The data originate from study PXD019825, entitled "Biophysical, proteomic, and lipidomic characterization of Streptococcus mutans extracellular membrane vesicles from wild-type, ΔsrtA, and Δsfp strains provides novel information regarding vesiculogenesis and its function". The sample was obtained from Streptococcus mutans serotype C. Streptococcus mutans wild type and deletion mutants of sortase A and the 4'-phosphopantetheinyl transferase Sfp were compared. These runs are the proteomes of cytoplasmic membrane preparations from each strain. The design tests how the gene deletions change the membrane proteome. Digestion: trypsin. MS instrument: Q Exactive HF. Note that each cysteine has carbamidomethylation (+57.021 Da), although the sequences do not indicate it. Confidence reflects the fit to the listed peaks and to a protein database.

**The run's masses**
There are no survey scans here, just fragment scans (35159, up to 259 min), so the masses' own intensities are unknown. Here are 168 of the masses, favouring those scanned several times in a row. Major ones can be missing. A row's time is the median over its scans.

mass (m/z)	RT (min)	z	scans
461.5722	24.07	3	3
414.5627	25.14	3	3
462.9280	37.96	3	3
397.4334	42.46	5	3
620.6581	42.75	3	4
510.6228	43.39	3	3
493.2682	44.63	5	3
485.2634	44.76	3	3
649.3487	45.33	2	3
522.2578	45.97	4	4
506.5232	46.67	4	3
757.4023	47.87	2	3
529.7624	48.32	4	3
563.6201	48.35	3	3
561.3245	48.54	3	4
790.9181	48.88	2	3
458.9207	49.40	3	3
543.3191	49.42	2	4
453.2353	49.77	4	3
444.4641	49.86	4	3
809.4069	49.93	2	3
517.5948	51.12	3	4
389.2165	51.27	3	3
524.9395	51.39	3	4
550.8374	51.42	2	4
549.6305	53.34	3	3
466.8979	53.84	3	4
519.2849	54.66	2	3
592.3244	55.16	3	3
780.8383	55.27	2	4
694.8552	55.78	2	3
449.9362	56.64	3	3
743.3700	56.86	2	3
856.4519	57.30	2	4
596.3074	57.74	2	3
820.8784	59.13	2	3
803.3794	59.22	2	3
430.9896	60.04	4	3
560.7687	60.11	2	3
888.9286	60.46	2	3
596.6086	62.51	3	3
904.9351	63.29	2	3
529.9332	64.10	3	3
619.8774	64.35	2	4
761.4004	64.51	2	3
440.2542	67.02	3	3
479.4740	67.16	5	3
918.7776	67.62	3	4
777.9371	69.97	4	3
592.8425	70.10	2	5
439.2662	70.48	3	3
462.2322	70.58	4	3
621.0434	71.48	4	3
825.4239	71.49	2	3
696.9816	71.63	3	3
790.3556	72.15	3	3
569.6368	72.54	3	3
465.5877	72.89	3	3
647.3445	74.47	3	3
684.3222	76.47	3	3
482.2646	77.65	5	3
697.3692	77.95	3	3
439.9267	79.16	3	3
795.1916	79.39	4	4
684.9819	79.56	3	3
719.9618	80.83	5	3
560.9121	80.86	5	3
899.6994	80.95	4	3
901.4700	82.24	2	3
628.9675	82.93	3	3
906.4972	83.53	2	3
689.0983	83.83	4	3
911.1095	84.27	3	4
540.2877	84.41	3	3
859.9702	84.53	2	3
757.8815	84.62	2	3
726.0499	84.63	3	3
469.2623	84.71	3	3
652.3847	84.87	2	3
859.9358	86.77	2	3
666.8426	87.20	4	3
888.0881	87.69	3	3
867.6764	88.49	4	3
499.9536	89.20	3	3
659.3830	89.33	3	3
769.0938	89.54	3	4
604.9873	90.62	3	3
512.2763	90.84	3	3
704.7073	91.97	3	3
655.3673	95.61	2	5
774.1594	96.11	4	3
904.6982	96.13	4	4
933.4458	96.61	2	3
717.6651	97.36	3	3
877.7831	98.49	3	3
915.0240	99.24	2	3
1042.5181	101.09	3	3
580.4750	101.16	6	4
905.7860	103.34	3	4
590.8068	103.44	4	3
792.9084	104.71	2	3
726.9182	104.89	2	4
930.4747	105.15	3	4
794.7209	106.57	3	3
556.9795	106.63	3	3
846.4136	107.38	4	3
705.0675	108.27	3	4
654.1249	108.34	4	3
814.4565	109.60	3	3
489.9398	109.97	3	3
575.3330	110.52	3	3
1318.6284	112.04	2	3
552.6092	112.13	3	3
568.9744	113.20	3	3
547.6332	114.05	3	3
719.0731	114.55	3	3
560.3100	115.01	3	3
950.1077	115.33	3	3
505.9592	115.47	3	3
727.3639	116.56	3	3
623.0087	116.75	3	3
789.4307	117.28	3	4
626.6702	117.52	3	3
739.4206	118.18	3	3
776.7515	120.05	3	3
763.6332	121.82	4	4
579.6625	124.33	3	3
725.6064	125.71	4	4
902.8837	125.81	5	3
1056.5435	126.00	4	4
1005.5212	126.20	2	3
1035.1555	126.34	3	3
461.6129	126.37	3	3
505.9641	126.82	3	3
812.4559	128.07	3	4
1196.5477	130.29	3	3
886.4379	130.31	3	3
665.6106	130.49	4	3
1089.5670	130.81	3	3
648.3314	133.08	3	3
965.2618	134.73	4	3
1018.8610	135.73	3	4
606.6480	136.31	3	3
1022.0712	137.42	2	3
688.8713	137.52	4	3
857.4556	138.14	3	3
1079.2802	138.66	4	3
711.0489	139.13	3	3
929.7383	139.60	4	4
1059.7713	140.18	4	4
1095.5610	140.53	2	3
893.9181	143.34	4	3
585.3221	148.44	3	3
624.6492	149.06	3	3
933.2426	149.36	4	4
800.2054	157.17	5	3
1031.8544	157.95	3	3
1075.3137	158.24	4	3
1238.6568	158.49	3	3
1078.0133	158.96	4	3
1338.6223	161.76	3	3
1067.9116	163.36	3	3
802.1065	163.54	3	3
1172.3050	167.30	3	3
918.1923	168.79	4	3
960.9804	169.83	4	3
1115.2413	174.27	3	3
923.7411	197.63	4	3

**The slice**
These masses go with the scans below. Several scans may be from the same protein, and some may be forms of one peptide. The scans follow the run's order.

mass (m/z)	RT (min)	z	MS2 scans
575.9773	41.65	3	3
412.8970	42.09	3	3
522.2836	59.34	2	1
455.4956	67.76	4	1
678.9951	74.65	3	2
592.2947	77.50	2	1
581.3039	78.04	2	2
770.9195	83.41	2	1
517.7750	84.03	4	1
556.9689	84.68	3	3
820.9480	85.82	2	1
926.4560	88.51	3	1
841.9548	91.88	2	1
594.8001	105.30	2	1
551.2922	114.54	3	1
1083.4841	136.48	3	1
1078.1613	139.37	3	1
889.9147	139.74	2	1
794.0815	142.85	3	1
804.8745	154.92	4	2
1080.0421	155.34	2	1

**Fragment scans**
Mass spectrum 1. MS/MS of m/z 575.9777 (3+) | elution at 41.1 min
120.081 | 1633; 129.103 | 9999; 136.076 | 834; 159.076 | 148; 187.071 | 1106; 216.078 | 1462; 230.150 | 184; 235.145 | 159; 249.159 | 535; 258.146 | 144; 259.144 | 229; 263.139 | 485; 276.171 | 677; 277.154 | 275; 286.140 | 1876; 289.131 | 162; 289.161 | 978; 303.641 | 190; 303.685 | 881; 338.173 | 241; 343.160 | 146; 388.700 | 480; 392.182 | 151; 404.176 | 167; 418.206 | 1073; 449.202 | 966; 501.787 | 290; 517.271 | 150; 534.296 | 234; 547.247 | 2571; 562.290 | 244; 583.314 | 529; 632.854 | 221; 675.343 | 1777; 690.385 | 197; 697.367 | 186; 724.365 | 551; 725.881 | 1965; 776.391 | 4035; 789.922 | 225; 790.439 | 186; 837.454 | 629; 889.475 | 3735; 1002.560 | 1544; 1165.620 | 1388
Assignment: FKGEVYILTKEEGGR, probability 0.99
Fragment ions:
m/z 289.161: y3
m/z 418.206: y4
m/z 547.247: y5
m/z 675.343: y6
m/z 338.173: y6^2
m/z 776.391: y7
m/z 388.700: y7^2
m/z 889.475: y8
m/z 1002.560: y9
m/z 501.787: y9^2
m/z 1165.620: y10
m/z 583.314: y10^2
m/z 632.854: y11^2
m/z 697.367: y12^2
m/z 725.881: y13^2
m/z 789.922: y14^2
m/z 276.171: b2
m/z 724.365: b6
m/z 837.454: b7
m/z 259.144: b2-NH3
m/z 159.076: internal-GE-CO
m/z 187.071: internal-GE
m/z 230.150: internal-TK
m/z 235.145: internal-VY-CO
m/z 249.159: internal-YI-CO
m/z 258.146: internal-KE
m/z 263.139: internal-VY
m/z 277.154: internal-YI
m/z 286.140: internal-GEV
m/z 392.182: internal-EVY
m/z 449.202: internal-GEVY
m/z 120.081: F immonium
m/z 136.076: Y immonium

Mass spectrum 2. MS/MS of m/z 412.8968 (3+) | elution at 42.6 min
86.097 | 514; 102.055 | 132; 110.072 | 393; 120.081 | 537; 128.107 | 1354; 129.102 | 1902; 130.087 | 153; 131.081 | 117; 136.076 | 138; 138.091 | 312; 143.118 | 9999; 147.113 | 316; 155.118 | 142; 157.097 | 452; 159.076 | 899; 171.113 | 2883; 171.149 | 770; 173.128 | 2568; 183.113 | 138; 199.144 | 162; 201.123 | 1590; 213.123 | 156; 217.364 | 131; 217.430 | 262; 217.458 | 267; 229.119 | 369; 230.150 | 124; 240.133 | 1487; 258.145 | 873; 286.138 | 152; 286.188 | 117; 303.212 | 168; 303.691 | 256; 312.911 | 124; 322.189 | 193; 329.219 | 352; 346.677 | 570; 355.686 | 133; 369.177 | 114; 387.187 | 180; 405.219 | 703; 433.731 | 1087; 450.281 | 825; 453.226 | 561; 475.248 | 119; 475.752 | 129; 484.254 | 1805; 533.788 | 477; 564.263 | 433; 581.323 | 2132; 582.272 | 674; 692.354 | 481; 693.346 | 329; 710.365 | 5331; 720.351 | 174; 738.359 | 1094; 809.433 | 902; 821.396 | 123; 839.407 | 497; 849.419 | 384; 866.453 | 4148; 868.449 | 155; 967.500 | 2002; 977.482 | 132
Assignment: AVVTGVEMFRK, probability 0.99
Fragment ions:
m/z 147.113: y1
m/z 303.212: y2
m/z 450.281: y3
m/z 581.323: y4
m/z 710.365: y5
m/z 355.686: y5^2
m/z 809.433: y6
m/z 405.219: y6^2
m/z 866.453: y7
m/z 433.731: y7^2
m/z 967.500: y8
m/z 484.254: y8^2
m/z 533.788: y9^2
m/z 171.113: b2
m/z 129.102: y1-H2O
m/z 130.087: y1-NH3
m/z 286.188: y2-NH3
m/z 692.354: y5-H2O
m/z 346.677: y5-H2O^2
m/z 475.248: y8-H2O^2
m/z 143.118: a2
m/z 131.081: internal-TG-CO
m/z 157.097: internal-GV
m/z 159.076: internal-TG
m/z 171.149: internal-VV-CO
m/z 173.128: internal-VT-CO
m/z 183.113: internal-VT-H2O
m/z 199.144: internal-VV
m/z 201.123: internal-VT
m/z 229.119: internal-VE
m/z 240.133: internal-VTG-H2O
m/z 258.145: internal-VTG
m/z 286.138: internal-GVE
m/z 387.187: internal-TGVE
m/z 564.263: internal-EMFR
m/z 102.055: E immonium
m/z 120.081: F immonium
m/z 475.752: y8-H2O^2 isotope

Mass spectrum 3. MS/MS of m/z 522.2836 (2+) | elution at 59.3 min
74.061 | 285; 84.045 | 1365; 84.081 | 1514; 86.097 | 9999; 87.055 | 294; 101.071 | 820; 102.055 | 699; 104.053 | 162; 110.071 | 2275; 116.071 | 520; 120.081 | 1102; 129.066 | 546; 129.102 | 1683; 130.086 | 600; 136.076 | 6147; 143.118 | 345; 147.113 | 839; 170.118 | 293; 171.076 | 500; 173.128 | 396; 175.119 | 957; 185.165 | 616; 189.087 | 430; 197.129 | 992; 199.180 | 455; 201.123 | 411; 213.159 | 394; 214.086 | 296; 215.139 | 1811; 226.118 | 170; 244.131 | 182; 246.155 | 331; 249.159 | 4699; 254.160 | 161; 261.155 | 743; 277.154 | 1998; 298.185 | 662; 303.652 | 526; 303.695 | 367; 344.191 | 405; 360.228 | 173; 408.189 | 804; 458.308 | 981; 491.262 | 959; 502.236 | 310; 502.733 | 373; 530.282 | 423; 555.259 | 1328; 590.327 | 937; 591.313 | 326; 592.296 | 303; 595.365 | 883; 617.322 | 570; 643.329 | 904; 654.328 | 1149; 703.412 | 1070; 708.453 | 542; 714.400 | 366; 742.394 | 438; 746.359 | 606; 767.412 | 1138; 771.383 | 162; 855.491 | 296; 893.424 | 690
Assignment: YLIVFM(ox)NK, probability 0.99
Fragment ions:
m/z 147.113: y1
m/z 261.155: y2
m/z 408.189: y3
m/z 555.259: y4
m/z 654.328: y5
m/z 767.412: y6
m/z 277.154: b2
m/z 129.102: y1-H2O
m/z 130.086: y1-NH3
m/z 244.131: y2-NH3
m/z 344.191: y3-CH4SO
m/z 491.262: y4-CH4SO
m/z 590.327: y5-CH4SO
m/z 703.412: y6-CH4SO
m/z 249.159: a2
m/z 185.165: internal-IV-CO
m/z 213.159: internal-IV
m/z 360.228: internal-IVF
m/z 84.081: K-NH3 immonium
m/z 86.097: L/I immonium
m/z 87.055: N immonium
m/z 104.053: M immonium
m/z 120.081: F immonium
m/z 136.076: Y immonium
Probably mixed in: RPFQNVLIHGLIR [z=3] - y1 175.119, b2 254.160, y4 458.308, y5 595.365, b5 643.329, y6 708.453, b6 742.394

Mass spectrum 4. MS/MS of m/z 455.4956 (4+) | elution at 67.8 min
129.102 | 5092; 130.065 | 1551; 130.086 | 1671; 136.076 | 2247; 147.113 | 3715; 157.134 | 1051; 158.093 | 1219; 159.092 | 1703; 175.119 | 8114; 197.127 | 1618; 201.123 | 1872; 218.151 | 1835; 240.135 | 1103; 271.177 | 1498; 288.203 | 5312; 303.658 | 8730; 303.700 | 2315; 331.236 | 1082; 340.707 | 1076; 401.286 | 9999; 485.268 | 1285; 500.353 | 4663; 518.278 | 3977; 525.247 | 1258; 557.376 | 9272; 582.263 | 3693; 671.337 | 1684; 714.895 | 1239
Assignment: KQLDEGIAGDNVGVLLR, carrying a sodium ion in place of a proton (+21.982 Da) at an undetermined site, probability 0.90
Fragment ions:
m/z 175.119: y1
m/z 288.203: y2
m/z 401.286: y3
m/z 500.353: y4
m/z 557.376: y5
m/z 518.278: y10^2
m/z 485.268: b4
m/z 671.337: b6
m/z 525.247: b10^2
m/z 582.263: b11^2
m/z 158.093: y1-NH3
m/z 271.177: y2-NH3
m/z 240.135: b2-NH3

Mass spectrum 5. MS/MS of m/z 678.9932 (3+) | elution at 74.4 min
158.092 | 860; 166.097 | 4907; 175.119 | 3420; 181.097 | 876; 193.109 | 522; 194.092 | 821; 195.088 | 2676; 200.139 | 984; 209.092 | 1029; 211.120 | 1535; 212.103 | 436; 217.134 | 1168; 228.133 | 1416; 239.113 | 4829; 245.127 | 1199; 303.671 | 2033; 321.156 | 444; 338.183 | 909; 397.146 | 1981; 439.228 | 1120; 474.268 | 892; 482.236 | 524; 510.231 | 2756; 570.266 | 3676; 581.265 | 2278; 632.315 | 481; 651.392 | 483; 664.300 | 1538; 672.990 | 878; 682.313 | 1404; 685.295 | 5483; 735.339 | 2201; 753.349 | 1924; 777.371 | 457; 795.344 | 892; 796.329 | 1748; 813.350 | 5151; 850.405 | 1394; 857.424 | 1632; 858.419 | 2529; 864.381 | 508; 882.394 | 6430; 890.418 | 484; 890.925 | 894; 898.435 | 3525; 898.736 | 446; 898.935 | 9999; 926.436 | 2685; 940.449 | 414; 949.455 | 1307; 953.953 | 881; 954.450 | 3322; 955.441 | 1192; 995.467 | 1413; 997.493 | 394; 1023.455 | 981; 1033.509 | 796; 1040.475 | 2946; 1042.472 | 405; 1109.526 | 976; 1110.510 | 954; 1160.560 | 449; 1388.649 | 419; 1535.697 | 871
Assignment: HTPFFNNYRPQ(deam)FYFR, probability 0.80
Fragment ions:
m/z 175.119: y1
m/z 632.315: y4
m/z 858.419: y6
m/z 850.405: y12^2
m/z 898.935: y13^2
m/z 949.455: y14^2
m/z 239.113: b2
m/z 158.092: y1-NH3
m/z 997.493: y7-NH3
m/z 1160.560: y8-NH3
m/z 1388.649: y10-NH3
m/z 1535.697: y11-NH3
m/z 890.418: y13-NH3^2
m/z 940.449: y14-H2O^2
m/z 211.120: a2
m/z 672.990: precursor-H2O^3
m/z 890.925: y13-NH3^2 isotope

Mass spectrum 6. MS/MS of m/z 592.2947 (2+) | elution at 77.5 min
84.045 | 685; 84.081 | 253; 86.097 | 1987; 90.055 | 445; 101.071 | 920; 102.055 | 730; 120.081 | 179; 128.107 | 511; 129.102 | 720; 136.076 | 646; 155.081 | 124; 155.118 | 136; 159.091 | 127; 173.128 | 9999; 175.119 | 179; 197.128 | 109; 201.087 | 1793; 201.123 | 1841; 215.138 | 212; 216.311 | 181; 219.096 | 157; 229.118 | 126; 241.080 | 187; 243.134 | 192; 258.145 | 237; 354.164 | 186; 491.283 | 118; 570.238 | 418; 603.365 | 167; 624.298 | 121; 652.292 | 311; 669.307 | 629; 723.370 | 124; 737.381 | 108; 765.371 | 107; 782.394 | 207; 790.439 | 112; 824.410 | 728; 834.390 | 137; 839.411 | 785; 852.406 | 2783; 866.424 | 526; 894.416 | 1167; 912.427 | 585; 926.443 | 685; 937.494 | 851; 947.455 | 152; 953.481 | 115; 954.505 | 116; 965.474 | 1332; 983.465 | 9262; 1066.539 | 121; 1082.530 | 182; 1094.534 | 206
Assignment: TVGSGIVSEIEA and a sodium ion in place of a proton (+21.982 Da), position not fixed by the fragments, probability 0.90
Fragment ions:
m/z 90.055: y1
m/z 219.096: y2
m/z 570.238: y5
m/z 669.307: y6
m/z 782.394: y7
m/z 839.411: y8
m/z 926.443: y9
m/z 983.465: y10
m/z 1082.530: y11
m/z 201.123: b2
m/z 258.145: b3
m/z 852.406: b9
m/z 1094.534: b11
m/z 201.087: y2-H2O
m/z 834.390: b9-H2O
m/z 173.128: a2
m/z 824.410: a9
m/z 1066.539: a11
m/z 215.138: internal-IE-CO
m/z 243.134: internal-IE
m/z 84.045: E-H2O immonium
m/z 86.097: L/I immonium
m/z 102.055: E immonium

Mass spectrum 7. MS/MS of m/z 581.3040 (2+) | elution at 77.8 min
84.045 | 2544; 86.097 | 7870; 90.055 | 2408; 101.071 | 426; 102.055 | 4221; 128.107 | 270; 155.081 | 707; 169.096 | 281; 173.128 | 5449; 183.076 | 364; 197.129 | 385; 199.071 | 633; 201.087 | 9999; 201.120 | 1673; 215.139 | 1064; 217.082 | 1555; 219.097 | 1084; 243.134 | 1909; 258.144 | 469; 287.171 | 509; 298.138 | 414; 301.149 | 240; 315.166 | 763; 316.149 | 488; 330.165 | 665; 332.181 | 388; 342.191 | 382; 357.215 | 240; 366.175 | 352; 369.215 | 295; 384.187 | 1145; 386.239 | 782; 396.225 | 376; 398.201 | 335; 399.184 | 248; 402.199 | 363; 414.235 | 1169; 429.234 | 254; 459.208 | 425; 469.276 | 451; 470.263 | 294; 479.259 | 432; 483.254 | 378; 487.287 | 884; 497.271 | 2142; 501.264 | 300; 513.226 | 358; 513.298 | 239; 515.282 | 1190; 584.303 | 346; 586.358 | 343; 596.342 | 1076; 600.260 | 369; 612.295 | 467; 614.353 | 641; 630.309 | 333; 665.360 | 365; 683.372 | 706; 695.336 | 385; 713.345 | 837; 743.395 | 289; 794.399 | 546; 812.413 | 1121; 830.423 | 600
Against scan 6, the neutral mass is about 21.98 Da lighter. The peaks in common include scan 6's b2, b3, y1 and y2. Moved by the same mass: scan 6's b9 to 830.423.
Assignment: TVGSGIVSEIEA, probability 0.98
Fragment ions:
m/z 90.055: y1
m/z 219.097: y2
m/z 332.181: y3
m/z 201.120: b2
m/z 258.144: b3
m/z 402.199: b5
m/z 515.282: b6
m/z 614.353: b7
m/z 830.423: b9
m/z 201.087: y2-H2O
m/z 384.187: b5-H2O
m/z 497.271: b6-H2O
m/z 596.342: b7-H2O
m/z 683.372: b8-H2O
m/z 812.413: b9-H2O
m/z 173.128: a2
m/z 487.287: a6
m/z 586.358: a7
m/z 199.071: internal-SE-H2O
m/z 215.139: internal-EI-CO
m/z 217.082: internal-SE
m/z 243.134: internal-EI
m/z 298.138: internal-VSE-H2O
m/z 301.149: internal-VGSG
m/z 315.166: internal-GSGI
m/z 316.149: internal-VSE
m/z 330.165: internal-SEI
m/z 357.215: internal-SGIV
m/z 429.234: internal-IVSE
m/z 459.208: internal-SEIE
m/z 84.045: E-H2O immonium
m/z 86.097: L/I immonium
m/z 102.055: E immonium

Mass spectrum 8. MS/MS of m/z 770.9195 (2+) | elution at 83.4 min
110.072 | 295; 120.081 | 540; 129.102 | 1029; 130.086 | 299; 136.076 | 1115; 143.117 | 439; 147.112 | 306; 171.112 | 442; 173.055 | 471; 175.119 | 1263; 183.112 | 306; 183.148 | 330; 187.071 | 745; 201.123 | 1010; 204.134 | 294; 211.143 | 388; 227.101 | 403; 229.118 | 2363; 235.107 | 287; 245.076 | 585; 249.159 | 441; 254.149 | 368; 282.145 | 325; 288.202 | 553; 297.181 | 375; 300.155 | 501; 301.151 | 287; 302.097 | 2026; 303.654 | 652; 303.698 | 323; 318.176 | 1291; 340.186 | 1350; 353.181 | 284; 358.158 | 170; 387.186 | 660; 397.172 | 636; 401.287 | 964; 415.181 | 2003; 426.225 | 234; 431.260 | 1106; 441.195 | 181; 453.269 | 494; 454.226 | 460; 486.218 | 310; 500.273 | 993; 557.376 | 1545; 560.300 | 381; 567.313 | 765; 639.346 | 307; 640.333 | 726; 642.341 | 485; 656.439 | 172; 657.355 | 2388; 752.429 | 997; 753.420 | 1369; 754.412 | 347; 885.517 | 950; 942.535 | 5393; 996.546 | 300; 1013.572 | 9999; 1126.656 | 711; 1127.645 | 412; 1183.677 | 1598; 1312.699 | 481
Relative to scan 4, this peptide measures about 278.13 Da lighter. The peaks in common include that scan's y1, y2, y3 and y5.
Assignment: LDEGIAGDNVGVLLR, probability 0.99
Fragment ions:
m/z 175.119: y1
m/z 288.202: y2
m/z 401.287: y3
m/z 557.376: y5
m/z 656.439: y6
m/z 885.517: y8
m/z 942.535: y9
m/z 1013.572: y10
m/z 1126.656: y11
m/z 1183.677: y12
m/z 229.118: b2
m/z 358.158: b3
m/z 415.181: b4
m/z 996.546: y10-NH3
m/z 397.172: b4-H2O
m/z 201.123: a2
m/z 387.186: a4
m/z 143.117: internal-GI-CO
m/z 171.112: internal-GI
m/z 173.055: internal-GD
m/z 187.071: internal-EG
m/z 245.076: internal-DE
m/z 282.145: internal-EGI-H2O
m/z 300.155: internal-EGI
m/z 302.097: internal-DEG

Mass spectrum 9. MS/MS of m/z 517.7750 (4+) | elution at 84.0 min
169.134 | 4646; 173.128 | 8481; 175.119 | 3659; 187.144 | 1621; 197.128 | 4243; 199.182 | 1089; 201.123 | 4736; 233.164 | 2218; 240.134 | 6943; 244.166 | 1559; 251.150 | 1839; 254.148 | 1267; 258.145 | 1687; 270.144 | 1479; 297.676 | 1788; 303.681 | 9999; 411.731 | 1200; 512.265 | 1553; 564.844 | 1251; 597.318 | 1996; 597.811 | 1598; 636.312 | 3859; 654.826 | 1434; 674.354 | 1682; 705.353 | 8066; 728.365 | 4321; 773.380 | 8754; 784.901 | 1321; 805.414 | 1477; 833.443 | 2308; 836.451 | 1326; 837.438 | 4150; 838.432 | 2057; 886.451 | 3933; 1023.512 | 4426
Assignment: GSLLSSLTDGIHLHTLSCR via the M+1 peak, probability 0.99
Fragment ions:
m/z 175.119: y1
m/z 636.312: y5
m/z 773.380: y6
m/z 886.451: y7
m/z 1023.512: y8
m/z 512.265: y8^2
m/z 597.318: y10^2
m/z 654.826: y11^2
m/z 705.353: y12^2
m/z 805.414: y14^2
m/z 258.145: b3
m/z 240.134: b3-H2O
m/z 173.128: internal-SL-CO
m/z 201.123: internal-SL
m/z 251.150: internal-IH

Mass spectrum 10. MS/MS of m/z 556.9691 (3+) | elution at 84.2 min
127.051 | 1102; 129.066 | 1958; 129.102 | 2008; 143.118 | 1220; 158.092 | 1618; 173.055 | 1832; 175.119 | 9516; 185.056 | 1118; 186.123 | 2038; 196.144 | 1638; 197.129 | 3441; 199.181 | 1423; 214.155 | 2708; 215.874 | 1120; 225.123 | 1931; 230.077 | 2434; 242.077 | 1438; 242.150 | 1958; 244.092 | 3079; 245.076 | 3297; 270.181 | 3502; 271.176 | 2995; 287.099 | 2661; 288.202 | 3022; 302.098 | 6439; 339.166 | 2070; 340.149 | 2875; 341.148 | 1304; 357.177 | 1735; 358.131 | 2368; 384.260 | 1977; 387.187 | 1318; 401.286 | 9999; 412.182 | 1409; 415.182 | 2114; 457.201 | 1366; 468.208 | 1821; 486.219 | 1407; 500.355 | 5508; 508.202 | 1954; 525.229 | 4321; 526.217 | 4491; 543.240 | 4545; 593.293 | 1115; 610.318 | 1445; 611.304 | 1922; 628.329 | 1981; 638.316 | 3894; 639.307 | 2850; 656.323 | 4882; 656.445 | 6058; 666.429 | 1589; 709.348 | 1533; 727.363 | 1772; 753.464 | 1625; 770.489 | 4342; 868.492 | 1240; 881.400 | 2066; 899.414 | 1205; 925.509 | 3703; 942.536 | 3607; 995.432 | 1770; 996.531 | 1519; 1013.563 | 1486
Against scan 8, the neutral mass is about 128.06 Da heavier. The peaks in common include scan 8's y1, y2, y3, y6 and y9. Moved by the same mass: scan 8's b2 to 357.177 (b3 here), b3 to 486.219 (b4 here), b4 to 543.240 (b5 here).
Assignment: QLDEGIAGDNVGVLLR, probability 0.99
Fragment ions:
m/z 175.119: y1
m/z 288.202: y2
m/z 401.286: y3
m/z 500.355: y4
m/z 656.445: y6
m/z 770.489: y7
m/z 942.536: y9
m/z 242.150: b2
m/z 357.177: b3
m/z 486.219: b4
m/z 543.240: b5
m/z 656.323: b6
m/z 727.363: b7
m/z 899.414: b9
m/z 158.092: y1-NH3
m/z 271.176: y2-NH3
m/z 384.260: y3-NH3
m/z 753.464: y7-NH3
m/z 868.492: y8-NH3
m/z 925.509: y9-NH3
m/z 225.123: b2-NH3
m/z 339.166: b3-H2O
m/z 340.149: b3-NH3
m/z 468.208: b4-H2O
m/z 525.229: b5-H2O
m/z 526.217: b5-NH3
m/z 638.316: b6-H2O
m/z 709.348: b7-H2O
m/z 881.400: b9-H2O
m/z 214.155: a2
m/z 628.329: a6
m/z 129.066: internal-AG
m/z 173.055: internal-GD
m/z 230.077: internal-DN
m/z 244.092: internal-AGD
m/z 245.076: internal-DE
m/z 270.181: internal-GVL
m/z 287.099: internal-GDN
m/z 302.098: internal-DEG
m/z 415.182: internal-LDEG

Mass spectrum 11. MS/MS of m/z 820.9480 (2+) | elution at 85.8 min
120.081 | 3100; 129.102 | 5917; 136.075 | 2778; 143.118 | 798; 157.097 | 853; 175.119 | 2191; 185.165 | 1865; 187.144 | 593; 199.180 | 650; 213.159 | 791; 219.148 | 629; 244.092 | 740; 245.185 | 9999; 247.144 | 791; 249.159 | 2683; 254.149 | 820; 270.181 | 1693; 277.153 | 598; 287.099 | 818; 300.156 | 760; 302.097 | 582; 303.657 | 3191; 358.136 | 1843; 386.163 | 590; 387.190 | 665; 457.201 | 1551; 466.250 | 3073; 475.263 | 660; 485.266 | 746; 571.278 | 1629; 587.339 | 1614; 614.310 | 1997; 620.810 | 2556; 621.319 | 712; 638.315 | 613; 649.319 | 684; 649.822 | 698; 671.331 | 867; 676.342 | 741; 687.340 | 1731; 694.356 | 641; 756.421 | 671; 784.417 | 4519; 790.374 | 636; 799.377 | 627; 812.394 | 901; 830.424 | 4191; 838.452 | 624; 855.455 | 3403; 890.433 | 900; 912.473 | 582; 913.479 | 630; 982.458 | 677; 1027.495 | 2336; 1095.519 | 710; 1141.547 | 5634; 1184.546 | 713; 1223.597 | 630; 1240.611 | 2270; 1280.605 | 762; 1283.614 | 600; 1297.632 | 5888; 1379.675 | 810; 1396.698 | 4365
Assignment: KQLDEGIAGDNVGVLL, probability 0.99
Fragment ions:
m/z 245.185: y2
m/z 485.266: b4
m/z 614.310: b5
m/z 671.331: b6
m/z 784.417: b7
m/z 855.455: b8
m/z 912.473: b9
m/z 1027.495: b10
m/z 1141.547: b11
m/z 571.278: b11^2
m/z 1240.611: b12
m/z 620.810: b12^2
m/z 1297.632: b13
m/z 649.319: b13^2
m/z 1396.698: b14
m/z 1223.597: b12-NH3
m/z 1280.605: b13-NH3
m/z 1379.675: b14-NH3
m/z 756.421: a7
m/z 129.102: internal-VG-CO
m/z 157.097: internal-VG
m/z 185.165: internal-VL-CO
m/z 213.159: internal-VL
m/z 244.092: internal-AGD
m/z 270.181: internal-GVL
m/z 287.099: internal-GDN
m/z 300.156: internal-EGI
m/z 302.097: internal-DEG
m/z 358.136: internal-AGDN
m/z 386.163: internal-GDNV
m/z 649.822: b13^2 isotope
m/z 913.479: b9 isotope

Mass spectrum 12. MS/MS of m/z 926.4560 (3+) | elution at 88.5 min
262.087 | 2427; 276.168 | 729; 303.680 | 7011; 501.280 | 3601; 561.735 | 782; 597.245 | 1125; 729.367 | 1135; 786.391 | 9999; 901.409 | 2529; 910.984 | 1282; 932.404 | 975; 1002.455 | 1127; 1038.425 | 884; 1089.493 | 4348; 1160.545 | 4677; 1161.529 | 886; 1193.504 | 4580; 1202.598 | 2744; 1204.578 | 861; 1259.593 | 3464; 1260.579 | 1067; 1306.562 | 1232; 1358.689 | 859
Assignment: NM(ox)ITGAAQM(ox)DGAILVVASTDGPMPQTR, probability 0.90
Fragment ions:
m/z 276.168: y2
m/z 501.280: y4
m/z 729.367: y6
m/z 786.391: y7
m/z 901.409: y8
m/z 1002.455: y9
m/z 1089.493: y10
m/z 1160.545: y11
m/z 1259.593: y12
m/z 1358.689: y13
m/z 262.087: b2
m/z 1193.504: b12
m/z 1306.562: b13
m/z 932.404: b9-H2O

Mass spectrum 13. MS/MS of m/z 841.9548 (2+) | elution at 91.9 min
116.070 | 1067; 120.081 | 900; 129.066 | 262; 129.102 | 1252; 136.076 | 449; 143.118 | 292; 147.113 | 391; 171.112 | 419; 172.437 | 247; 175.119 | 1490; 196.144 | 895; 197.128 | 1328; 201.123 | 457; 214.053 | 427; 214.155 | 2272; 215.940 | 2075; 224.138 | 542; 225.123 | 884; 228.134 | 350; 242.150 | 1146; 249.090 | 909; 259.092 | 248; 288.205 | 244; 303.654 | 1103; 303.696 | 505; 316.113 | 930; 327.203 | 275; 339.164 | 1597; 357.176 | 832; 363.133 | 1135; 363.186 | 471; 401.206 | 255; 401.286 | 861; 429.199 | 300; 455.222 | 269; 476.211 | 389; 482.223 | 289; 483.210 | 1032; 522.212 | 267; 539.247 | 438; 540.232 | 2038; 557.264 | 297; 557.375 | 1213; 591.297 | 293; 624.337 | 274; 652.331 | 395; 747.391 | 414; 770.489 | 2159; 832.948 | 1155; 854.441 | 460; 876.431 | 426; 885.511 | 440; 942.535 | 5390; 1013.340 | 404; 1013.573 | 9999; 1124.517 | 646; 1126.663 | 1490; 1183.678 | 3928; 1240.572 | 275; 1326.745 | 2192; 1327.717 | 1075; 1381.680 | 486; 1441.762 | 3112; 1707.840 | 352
Against scan 10, this peptide measures about 14.01 Da heavier. The peaks in common include scan 10's b2, b3, y1, y2, y3, y7 and y9.
Assignment: QLDE(me)GIAGDNVGVLLR, probability 0.90
Fragment ions:
m/z 175.119: y1
m/z 288.205: y2
m/z 401.286: y3
m/z 557.375: y5
m/z 770.489: y7
m/z 885.511: y8
m/z 942.535: y9
m/z 1013.573: y10
m/z 1126.663: y11
m/z 1183.678: y12
m/z 1326.745: y13
m/z 1441.762: y14
m/z 242.150: b2
m/z 357.176: b3
m/z 557.264: b5
m/z 224.138: b2-H2O
m/z 225.123: b2-NH3
m/z 339.164: b3-H2O
m/z 482.223: b4-H2O
m/z 483.210: b4-NH3
m/z 539.247: b5-H2O
m/z 540.232: b5-NH3
m/z 652.331: b6-H2O
m/z 214.155: a2
m/z 832.948: precursor-H2O^2
m/z 129.066: internal-AG
m/z 143.118: internal-GI-CO
m/z 171.112: internal-GI
m/z 259.092: internal-DE(me)
m/z 316.113: internal-DE(me)G
m/z 429.199: internal-LDE(me)G

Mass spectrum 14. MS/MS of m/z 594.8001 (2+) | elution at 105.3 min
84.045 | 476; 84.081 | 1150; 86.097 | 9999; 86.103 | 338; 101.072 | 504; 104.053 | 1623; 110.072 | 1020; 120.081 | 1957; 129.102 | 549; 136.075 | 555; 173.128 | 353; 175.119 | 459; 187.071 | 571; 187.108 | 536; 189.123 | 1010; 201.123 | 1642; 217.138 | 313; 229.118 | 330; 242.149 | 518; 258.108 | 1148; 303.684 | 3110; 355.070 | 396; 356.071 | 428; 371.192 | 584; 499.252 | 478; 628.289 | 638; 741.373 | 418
Assignment: ADALQELQMIG, probability 0.99
Fragment ions:
m/z 189.123: y2
m/z 187.071: b2
m/z 258.108: b3
m/z 371.192: b4
m/z 499.252: b5
m/z 628.289: b6
m/z 741.373: b7
m/z 242.149: internal-LQ
m/z 84.045: E-H2O immonium
m/z 86.097: L/I immonium
m/z 101.072: Q immonium
m/z 104.053: M immonium

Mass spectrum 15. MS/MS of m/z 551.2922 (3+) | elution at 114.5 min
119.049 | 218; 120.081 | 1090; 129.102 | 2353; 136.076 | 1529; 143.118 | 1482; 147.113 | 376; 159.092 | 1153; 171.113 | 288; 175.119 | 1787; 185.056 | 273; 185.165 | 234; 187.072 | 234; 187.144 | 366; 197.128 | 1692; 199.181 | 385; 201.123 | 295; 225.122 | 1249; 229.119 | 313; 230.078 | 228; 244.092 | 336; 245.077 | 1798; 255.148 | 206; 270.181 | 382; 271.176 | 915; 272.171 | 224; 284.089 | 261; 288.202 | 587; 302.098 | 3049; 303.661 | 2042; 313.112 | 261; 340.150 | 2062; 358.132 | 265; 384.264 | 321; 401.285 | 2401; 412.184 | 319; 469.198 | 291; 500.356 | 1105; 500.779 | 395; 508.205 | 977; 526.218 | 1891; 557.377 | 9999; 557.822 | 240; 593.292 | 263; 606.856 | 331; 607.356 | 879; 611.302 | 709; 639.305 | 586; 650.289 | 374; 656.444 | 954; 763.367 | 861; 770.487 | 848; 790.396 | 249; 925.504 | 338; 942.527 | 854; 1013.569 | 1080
Against scan 10, this peptide measures about 17.03 Da lighter. Shared peaks include that scan's y1, y2, y3, y4, y6, y7 and y9. Shifted by that mass: that scan's b2 to 225.122, b3 to 340.150, b4 to 469.198, b5 to 526.218, b6 to 639.305.
Assignment: (pyro)-QLDEGIAGDNVGVLLR, probability 0.99
Fragment ions:
m/z 175.119: y1
m/z 288.202: y2
m/z 401.285: y3
m/z 500.356: y4
m/z 557.377: y5
m/z 656.444: y6
m/z 770.487: y7
m/z 942.527: y9
m/z 1013.569: y10
m/z 225.122: b2
m/z 340.150: b3
m/z 469.198: b4
m/z 526.218: b5
m/z 639.305: b6
m/z 271.176: y2-NH3
m/z 384.264: y3-NH3
m/z 925.504: y9-NH3
m/z 508.205: b5-H2O
m/z 197.128: a2
m/z 611.302: a6
m/z 143.118: internal-GI-CO
m/z 171.113: internal-GI
m/z 187.072: internal-EG
m/z 201.123: internal-LD-CO
m/z 229.119: internal-LD
m/z 230.078: internal-DN
m/z 244.092: internal-AGD
m/z 245.077: internal-DE
m/z 270.181: internal-GVL
m/z 284.089: internal-DEG-H2O
m/z 302.098: internal-DEG

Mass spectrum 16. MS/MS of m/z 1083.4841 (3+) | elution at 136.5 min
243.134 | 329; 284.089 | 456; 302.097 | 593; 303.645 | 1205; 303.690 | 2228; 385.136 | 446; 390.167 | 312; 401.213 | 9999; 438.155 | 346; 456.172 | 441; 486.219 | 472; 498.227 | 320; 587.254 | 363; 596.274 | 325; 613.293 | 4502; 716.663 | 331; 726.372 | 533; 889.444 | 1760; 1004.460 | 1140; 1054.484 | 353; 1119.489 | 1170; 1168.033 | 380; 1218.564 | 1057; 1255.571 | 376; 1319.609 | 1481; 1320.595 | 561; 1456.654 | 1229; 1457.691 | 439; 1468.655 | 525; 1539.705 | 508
Assignment: ALEGDTAQEDIIM(ox)ELM(ox)HTVDDYIPDPER, probability 0.90
Fragment ions:
m/z 401.213: y3
m/z 613.293: y5
m/z 726.372: y6
m/z 889.444: y7
m/z 1004.460: y8
m/z 1119.489: y9
m/z 1218.564: y10
m/z 1319.609: y11
m/z 1456.654: y12
m/z 486.219: b5
m/z 498.227: y4-H2O
m/z 596.274: y5-NH3
m/z 1539.705: y13-CH4SO
m/z 243.134: internal-LE
m/z 284.089: internal-EGD-H2O
m/z 302.097: internal-EGD
m/z 390.167: internal-IM(ox)E

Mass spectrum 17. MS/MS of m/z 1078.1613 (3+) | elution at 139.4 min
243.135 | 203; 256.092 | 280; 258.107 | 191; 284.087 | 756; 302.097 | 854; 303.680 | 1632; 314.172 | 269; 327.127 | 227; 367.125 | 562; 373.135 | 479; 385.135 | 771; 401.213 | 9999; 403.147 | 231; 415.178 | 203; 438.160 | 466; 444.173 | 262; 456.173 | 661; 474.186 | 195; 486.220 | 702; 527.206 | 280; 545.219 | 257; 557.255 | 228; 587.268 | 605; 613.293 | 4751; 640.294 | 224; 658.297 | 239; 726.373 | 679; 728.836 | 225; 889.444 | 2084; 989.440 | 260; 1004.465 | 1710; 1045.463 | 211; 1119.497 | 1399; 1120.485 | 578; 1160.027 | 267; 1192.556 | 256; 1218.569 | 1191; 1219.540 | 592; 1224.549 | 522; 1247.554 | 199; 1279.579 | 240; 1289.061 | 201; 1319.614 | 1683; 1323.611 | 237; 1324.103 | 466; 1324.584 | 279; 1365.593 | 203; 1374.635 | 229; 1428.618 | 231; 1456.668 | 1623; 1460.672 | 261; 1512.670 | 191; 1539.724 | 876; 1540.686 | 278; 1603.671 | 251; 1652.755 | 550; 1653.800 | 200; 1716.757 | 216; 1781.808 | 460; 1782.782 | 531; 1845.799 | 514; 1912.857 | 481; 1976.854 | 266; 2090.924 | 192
Relative to scan 16, the neutral mass is about 15.97 Da lighter. Recurring here: that scan's y5, y6, y7, y8, y9, y10, y11 and y12.
Assignment: ALEGDTAQEDIIMELM(ox)HTVDDYIPDPER, probability 0.55 / ALEGDTAQEDIIM(ox)ELMHTVDDYIPDPER, probability 0.45
Fragment ions (best match):
m/z 401.213: y3
m/z 613.293: y5
m/z 726.373: y6
m/z 889.444: y7
m/z 1004.465: y8
m/z 1119.497: y9
m/z 1218.569: y10
m/z 1319.614: y11
m/z 1456.668: y12
m/z 728.836: y12^2
m/z 1716.757: y14
m/z 1845.799: y15
m/z 1976.854: y16
m/z 1045.463: y17^2
m/z 1323.611: y22^2
m/z 314.172: b3
m/z 486.220: b5
m/z 587.268: b6
m/z 658.297: b7
m/z 1279.579: y21-NH3^2
m/z 1365.593: y23-NH3^2
m/z 640.294: b7-H2O
m/z 243.135: internal-LE
m/z 258.107: internal-QE
m/z 284.087: internal-EGD-H2O
m/z 302.097: internal-EGD
m/z 373.135: internal-QED
m/z 403.147: internal-EGDT
m/z 444.173: internal-AQED
m/z 1324.103: y22^2 isotope

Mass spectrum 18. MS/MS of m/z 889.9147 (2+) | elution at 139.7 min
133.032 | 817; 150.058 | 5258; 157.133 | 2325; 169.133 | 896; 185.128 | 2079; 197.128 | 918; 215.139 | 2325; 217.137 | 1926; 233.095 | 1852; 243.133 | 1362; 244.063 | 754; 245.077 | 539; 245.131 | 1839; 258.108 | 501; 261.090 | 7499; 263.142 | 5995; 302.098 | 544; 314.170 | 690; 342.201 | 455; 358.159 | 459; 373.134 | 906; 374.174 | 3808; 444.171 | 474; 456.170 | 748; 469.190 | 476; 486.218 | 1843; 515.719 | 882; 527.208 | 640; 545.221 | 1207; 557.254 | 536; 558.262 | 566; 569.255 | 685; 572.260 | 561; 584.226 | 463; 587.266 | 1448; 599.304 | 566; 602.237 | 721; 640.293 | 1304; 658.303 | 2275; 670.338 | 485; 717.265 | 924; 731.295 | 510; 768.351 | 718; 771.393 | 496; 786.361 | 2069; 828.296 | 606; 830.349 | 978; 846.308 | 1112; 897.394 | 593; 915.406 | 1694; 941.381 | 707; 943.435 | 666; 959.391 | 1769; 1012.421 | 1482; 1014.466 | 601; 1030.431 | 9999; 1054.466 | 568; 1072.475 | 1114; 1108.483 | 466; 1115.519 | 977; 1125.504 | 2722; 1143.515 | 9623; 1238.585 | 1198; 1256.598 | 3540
Assignment: ALEGDTAQEDIIMELM, probability 0.99
Fragment ions:
m/z 150.058: y1
m/z 263.142: y2
m/z 185.128: b2
m/z 314.170: b3
m/z 486.218: b5
m/z 587.266: b6
m/z 658.303: b7
m/z 786.361: b8
m/z 915.406: b9
m/z 1030.431: b10
m/z 1143.515: b11
m/z 1256.598: b12
m/z 245.131: y2-H2O
m/z 374.174: y3-H2O
m/z 569.255: b6-H2O
m/z 640.293: b7-H2O
m/z 768.351: b8-H2O
m/z 897.394: b9-H2O
m/z 1012.421: b10-H2O
m/z 1125.504: b11-H2O
m/z 1238.585: b12-H2O
m/z 157.133: a2
m/z 1115.519: a11
m/z 215.139: internal-LE-CO
m/z 233.095: internal-ME-CO
m/z 243.133: internal-LE
m/z 245.077: internal-ED
m/z 258.108: internal-QE
m/z 261.090: internal-ME
m/z 302.098: internal-EGD
m/z 342.201: internal-DII
m/z 358.159: internal-EDI
m/z 373.134: internal-QED
m/z 444.171: internal-AQED

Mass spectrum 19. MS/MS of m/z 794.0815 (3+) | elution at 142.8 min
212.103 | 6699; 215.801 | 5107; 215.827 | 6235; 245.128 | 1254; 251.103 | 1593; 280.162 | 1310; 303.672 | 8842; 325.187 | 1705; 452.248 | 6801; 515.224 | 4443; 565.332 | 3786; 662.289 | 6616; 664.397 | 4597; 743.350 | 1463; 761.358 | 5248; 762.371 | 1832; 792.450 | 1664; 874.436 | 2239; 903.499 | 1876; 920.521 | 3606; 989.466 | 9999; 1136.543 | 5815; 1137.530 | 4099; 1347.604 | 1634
Assignment: DYVHFVLDFPNIQQVISFAK, probability 0.99
Fragment ions:
m/z 452.248: y4
m/z 565.332: y5
m/z 664.397: y6
m/z 792.450: y7
m/z 920.521: y8
m/z 515.224: b4
m/z 662.289: b5
m/z 761.358: b6
m/z 874.436: b7
m/z 989.466: b8
m/z 1136.543: b9
m/z 903.499: y8-NH3
m/z 743.350: b6-H2O
m/z 251.103: a2
m/z 212.103: internal-PN
m/z 245.128: internal-FP
m/z 325.187: internal-PNI

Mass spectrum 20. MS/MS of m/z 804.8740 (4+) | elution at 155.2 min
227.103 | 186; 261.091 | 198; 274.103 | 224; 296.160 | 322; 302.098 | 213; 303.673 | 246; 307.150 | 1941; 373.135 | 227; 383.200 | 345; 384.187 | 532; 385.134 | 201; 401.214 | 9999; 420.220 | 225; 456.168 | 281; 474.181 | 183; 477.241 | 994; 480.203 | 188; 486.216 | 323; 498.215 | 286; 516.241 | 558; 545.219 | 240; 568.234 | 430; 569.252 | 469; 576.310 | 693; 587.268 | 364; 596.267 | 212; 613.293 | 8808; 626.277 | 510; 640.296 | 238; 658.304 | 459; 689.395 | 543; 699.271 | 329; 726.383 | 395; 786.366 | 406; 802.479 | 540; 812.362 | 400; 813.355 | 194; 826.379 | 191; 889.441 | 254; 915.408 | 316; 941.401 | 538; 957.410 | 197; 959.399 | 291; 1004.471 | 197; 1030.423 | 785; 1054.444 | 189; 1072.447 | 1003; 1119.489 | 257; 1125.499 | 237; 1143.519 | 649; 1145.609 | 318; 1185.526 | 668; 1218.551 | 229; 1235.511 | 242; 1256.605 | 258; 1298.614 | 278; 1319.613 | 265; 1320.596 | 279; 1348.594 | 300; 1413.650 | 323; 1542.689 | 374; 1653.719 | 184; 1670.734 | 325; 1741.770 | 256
Against scan 16, the neutral mass is about 31.96 Da lighter. Shared peaks include scan 16's y3, y5, y6, y7, y8, y9, y10 and y11.
Assignment: ALEGDTAQEDIIMELMHTVDDYIPDPER, probability 0.99
Fragment ions:
m/z 401.214: y3
m/z 516.241: y4
m/z 613.293: y5
m/z 307.150: y5^2
m/z 726.383: y6
m/z 889.441: y7
m/z 1004.471: y8
m/z 1119.489: y9
m/z 1218.551: y10
m/z 1319.613: y11
m/z 486.216: b5
m/z 587.268: b6
m/z 658.304: b7
m/z 786.366: b8
m/z 915.408: b9
m/z 1030.423: b10
m/z 1143.519: b11
m/z 1256.605: b12
m/z 383.200: y3-H2O
m/z 384.187: y3-NH3
m/z 596.267: y5-NH3
m/z 296.160: b3-H2O
m/z 569.252: b6-H2O
m/z 640.296: b7-H2O
m/z 1125.499: b11-H2O
m/z 227.103: internal-PE
m/z 261.091: internal-ME
m/z 274.103: internal-GDT
m/z 302.098: internal-EGD
m/z 373.135: internal-QED

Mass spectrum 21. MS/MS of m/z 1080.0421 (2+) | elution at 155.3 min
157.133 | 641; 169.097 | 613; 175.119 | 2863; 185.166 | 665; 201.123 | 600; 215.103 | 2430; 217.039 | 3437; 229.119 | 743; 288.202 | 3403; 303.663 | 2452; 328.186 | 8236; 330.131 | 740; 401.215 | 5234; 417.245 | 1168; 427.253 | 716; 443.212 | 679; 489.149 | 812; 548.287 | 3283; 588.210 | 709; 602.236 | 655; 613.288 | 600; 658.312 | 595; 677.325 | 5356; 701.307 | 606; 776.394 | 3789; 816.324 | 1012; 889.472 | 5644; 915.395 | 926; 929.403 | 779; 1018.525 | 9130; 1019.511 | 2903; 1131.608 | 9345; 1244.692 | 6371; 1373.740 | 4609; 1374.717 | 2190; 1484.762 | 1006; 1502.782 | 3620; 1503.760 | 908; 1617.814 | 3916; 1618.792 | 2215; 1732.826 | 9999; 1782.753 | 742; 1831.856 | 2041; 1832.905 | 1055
Assignment: VDLVDDEELLELVEMEIR, probability 0.99
Fragment ions:
m/z 175.119: y1
m/z 288.202: y2
m/z 417.245: y3
m/z 548.287: y4
m/z 677.325: y5
m/z 776.394: y6
m/z 889.472: y7
m/z 1018.525: y8
m/z 1131.608: y9
m/z 1244.692: y10
m/z 1373.740: y11
m/z 1502.782: y12
m/z 1617.814: y13
m/z 1732.826: y14
m/z 215.103: b2
m/z 328.186: b3
m/z 427.253: b4
m/z 915.395: b8
m/z 1484.762: y12-H2O
m/z 201.123: internal-DL-CO
m/z 229.119: internal-DL
m/z 330.131: internal-VDD
m/z 443.212: internal-DLVD
m/z 489.149: internal-DDEE

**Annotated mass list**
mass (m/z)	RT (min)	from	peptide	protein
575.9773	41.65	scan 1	FKGEVYILTKEEGGR	tuf
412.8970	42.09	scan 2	AVVTGVEMFRK	tuf
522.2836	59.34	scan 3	YLIVFM(ox)NK	tuf
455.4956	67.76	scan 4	KQLDEGIAGDNVGVLLR plus a sodium ion in place of a proton (+21.982 Da), site not determined	tuf
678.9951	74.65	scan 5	HTPFFNNYRPQ(deam)FYFR (uncertain)	tuf, if the peptide is right
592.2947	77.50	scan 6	TVGSGIVSEIEA + a sodium ion in place of a proton (+21.982 Da) (site open)	tuf
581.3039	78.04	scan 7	TVGSGIVSEIEA	tuf
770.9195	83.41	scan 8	LDEGIAGDNVGVLLR	tuf
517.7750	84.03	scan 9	GSLLSSLTDGIHLHTLSCR via the M+1 peak	Transcription repressor NadR (A0AAX1K180)
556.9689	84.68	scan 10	QLDEGIAGDNVGVLLR	tuf
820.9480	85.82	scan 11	KQLDEGIAGDNVGVLL	tuf
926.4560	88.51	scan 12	NM(ox)ITGAAQM(ox)DGAILVVASTDGPMPQTR	tuf
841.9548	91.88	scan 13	QLDE(me)GIAGDNVGVLLR	tuf
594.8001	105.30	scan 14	ADALQELQMIG	mecA
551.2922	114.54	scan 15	(pyro)-QLDEGIAGDNVGVLLR	tuf
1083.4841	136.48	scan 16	ALEGDTAQEDIIM(ox)ELM(ox)HTVDDYIPDPER	tuf
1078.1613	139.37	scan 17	ALEGDTAQEDIIMELM(ox)HTVDDYIPDPER (site uncertain)	tuf
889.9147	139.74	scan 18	ALEGDTAQEDIIMELM	tuf
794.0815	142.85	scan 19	DYVHFVLDFPNIQQVISFAK	mecA
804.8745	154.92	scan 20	ALEGDTAQEDIIMELMHTVDDYIPDPER	tuf
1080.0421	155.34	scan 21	VDLVDDEELLELVEMEIR	tuf

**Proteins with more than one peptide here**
- Scans 1, 2, 3, 4, 6, 7, 8, 10, 11, 12, 13, 15, 16, 17, 18, 20 and 21: 12 peptides of Elongation factor Tu (tuf, P72483). These scans cover residues 94-120, 133-158, 181-208, 258-284, 309-323 and 387-398 of its 398 residues. Scan 5 may belong here too.
- Scans 14 and 19: 2 peptides of Adapter protein MecA (mecA, A0AAX1K0W7). These scans cover residues 146-165 and 230-240 of its 240 residues.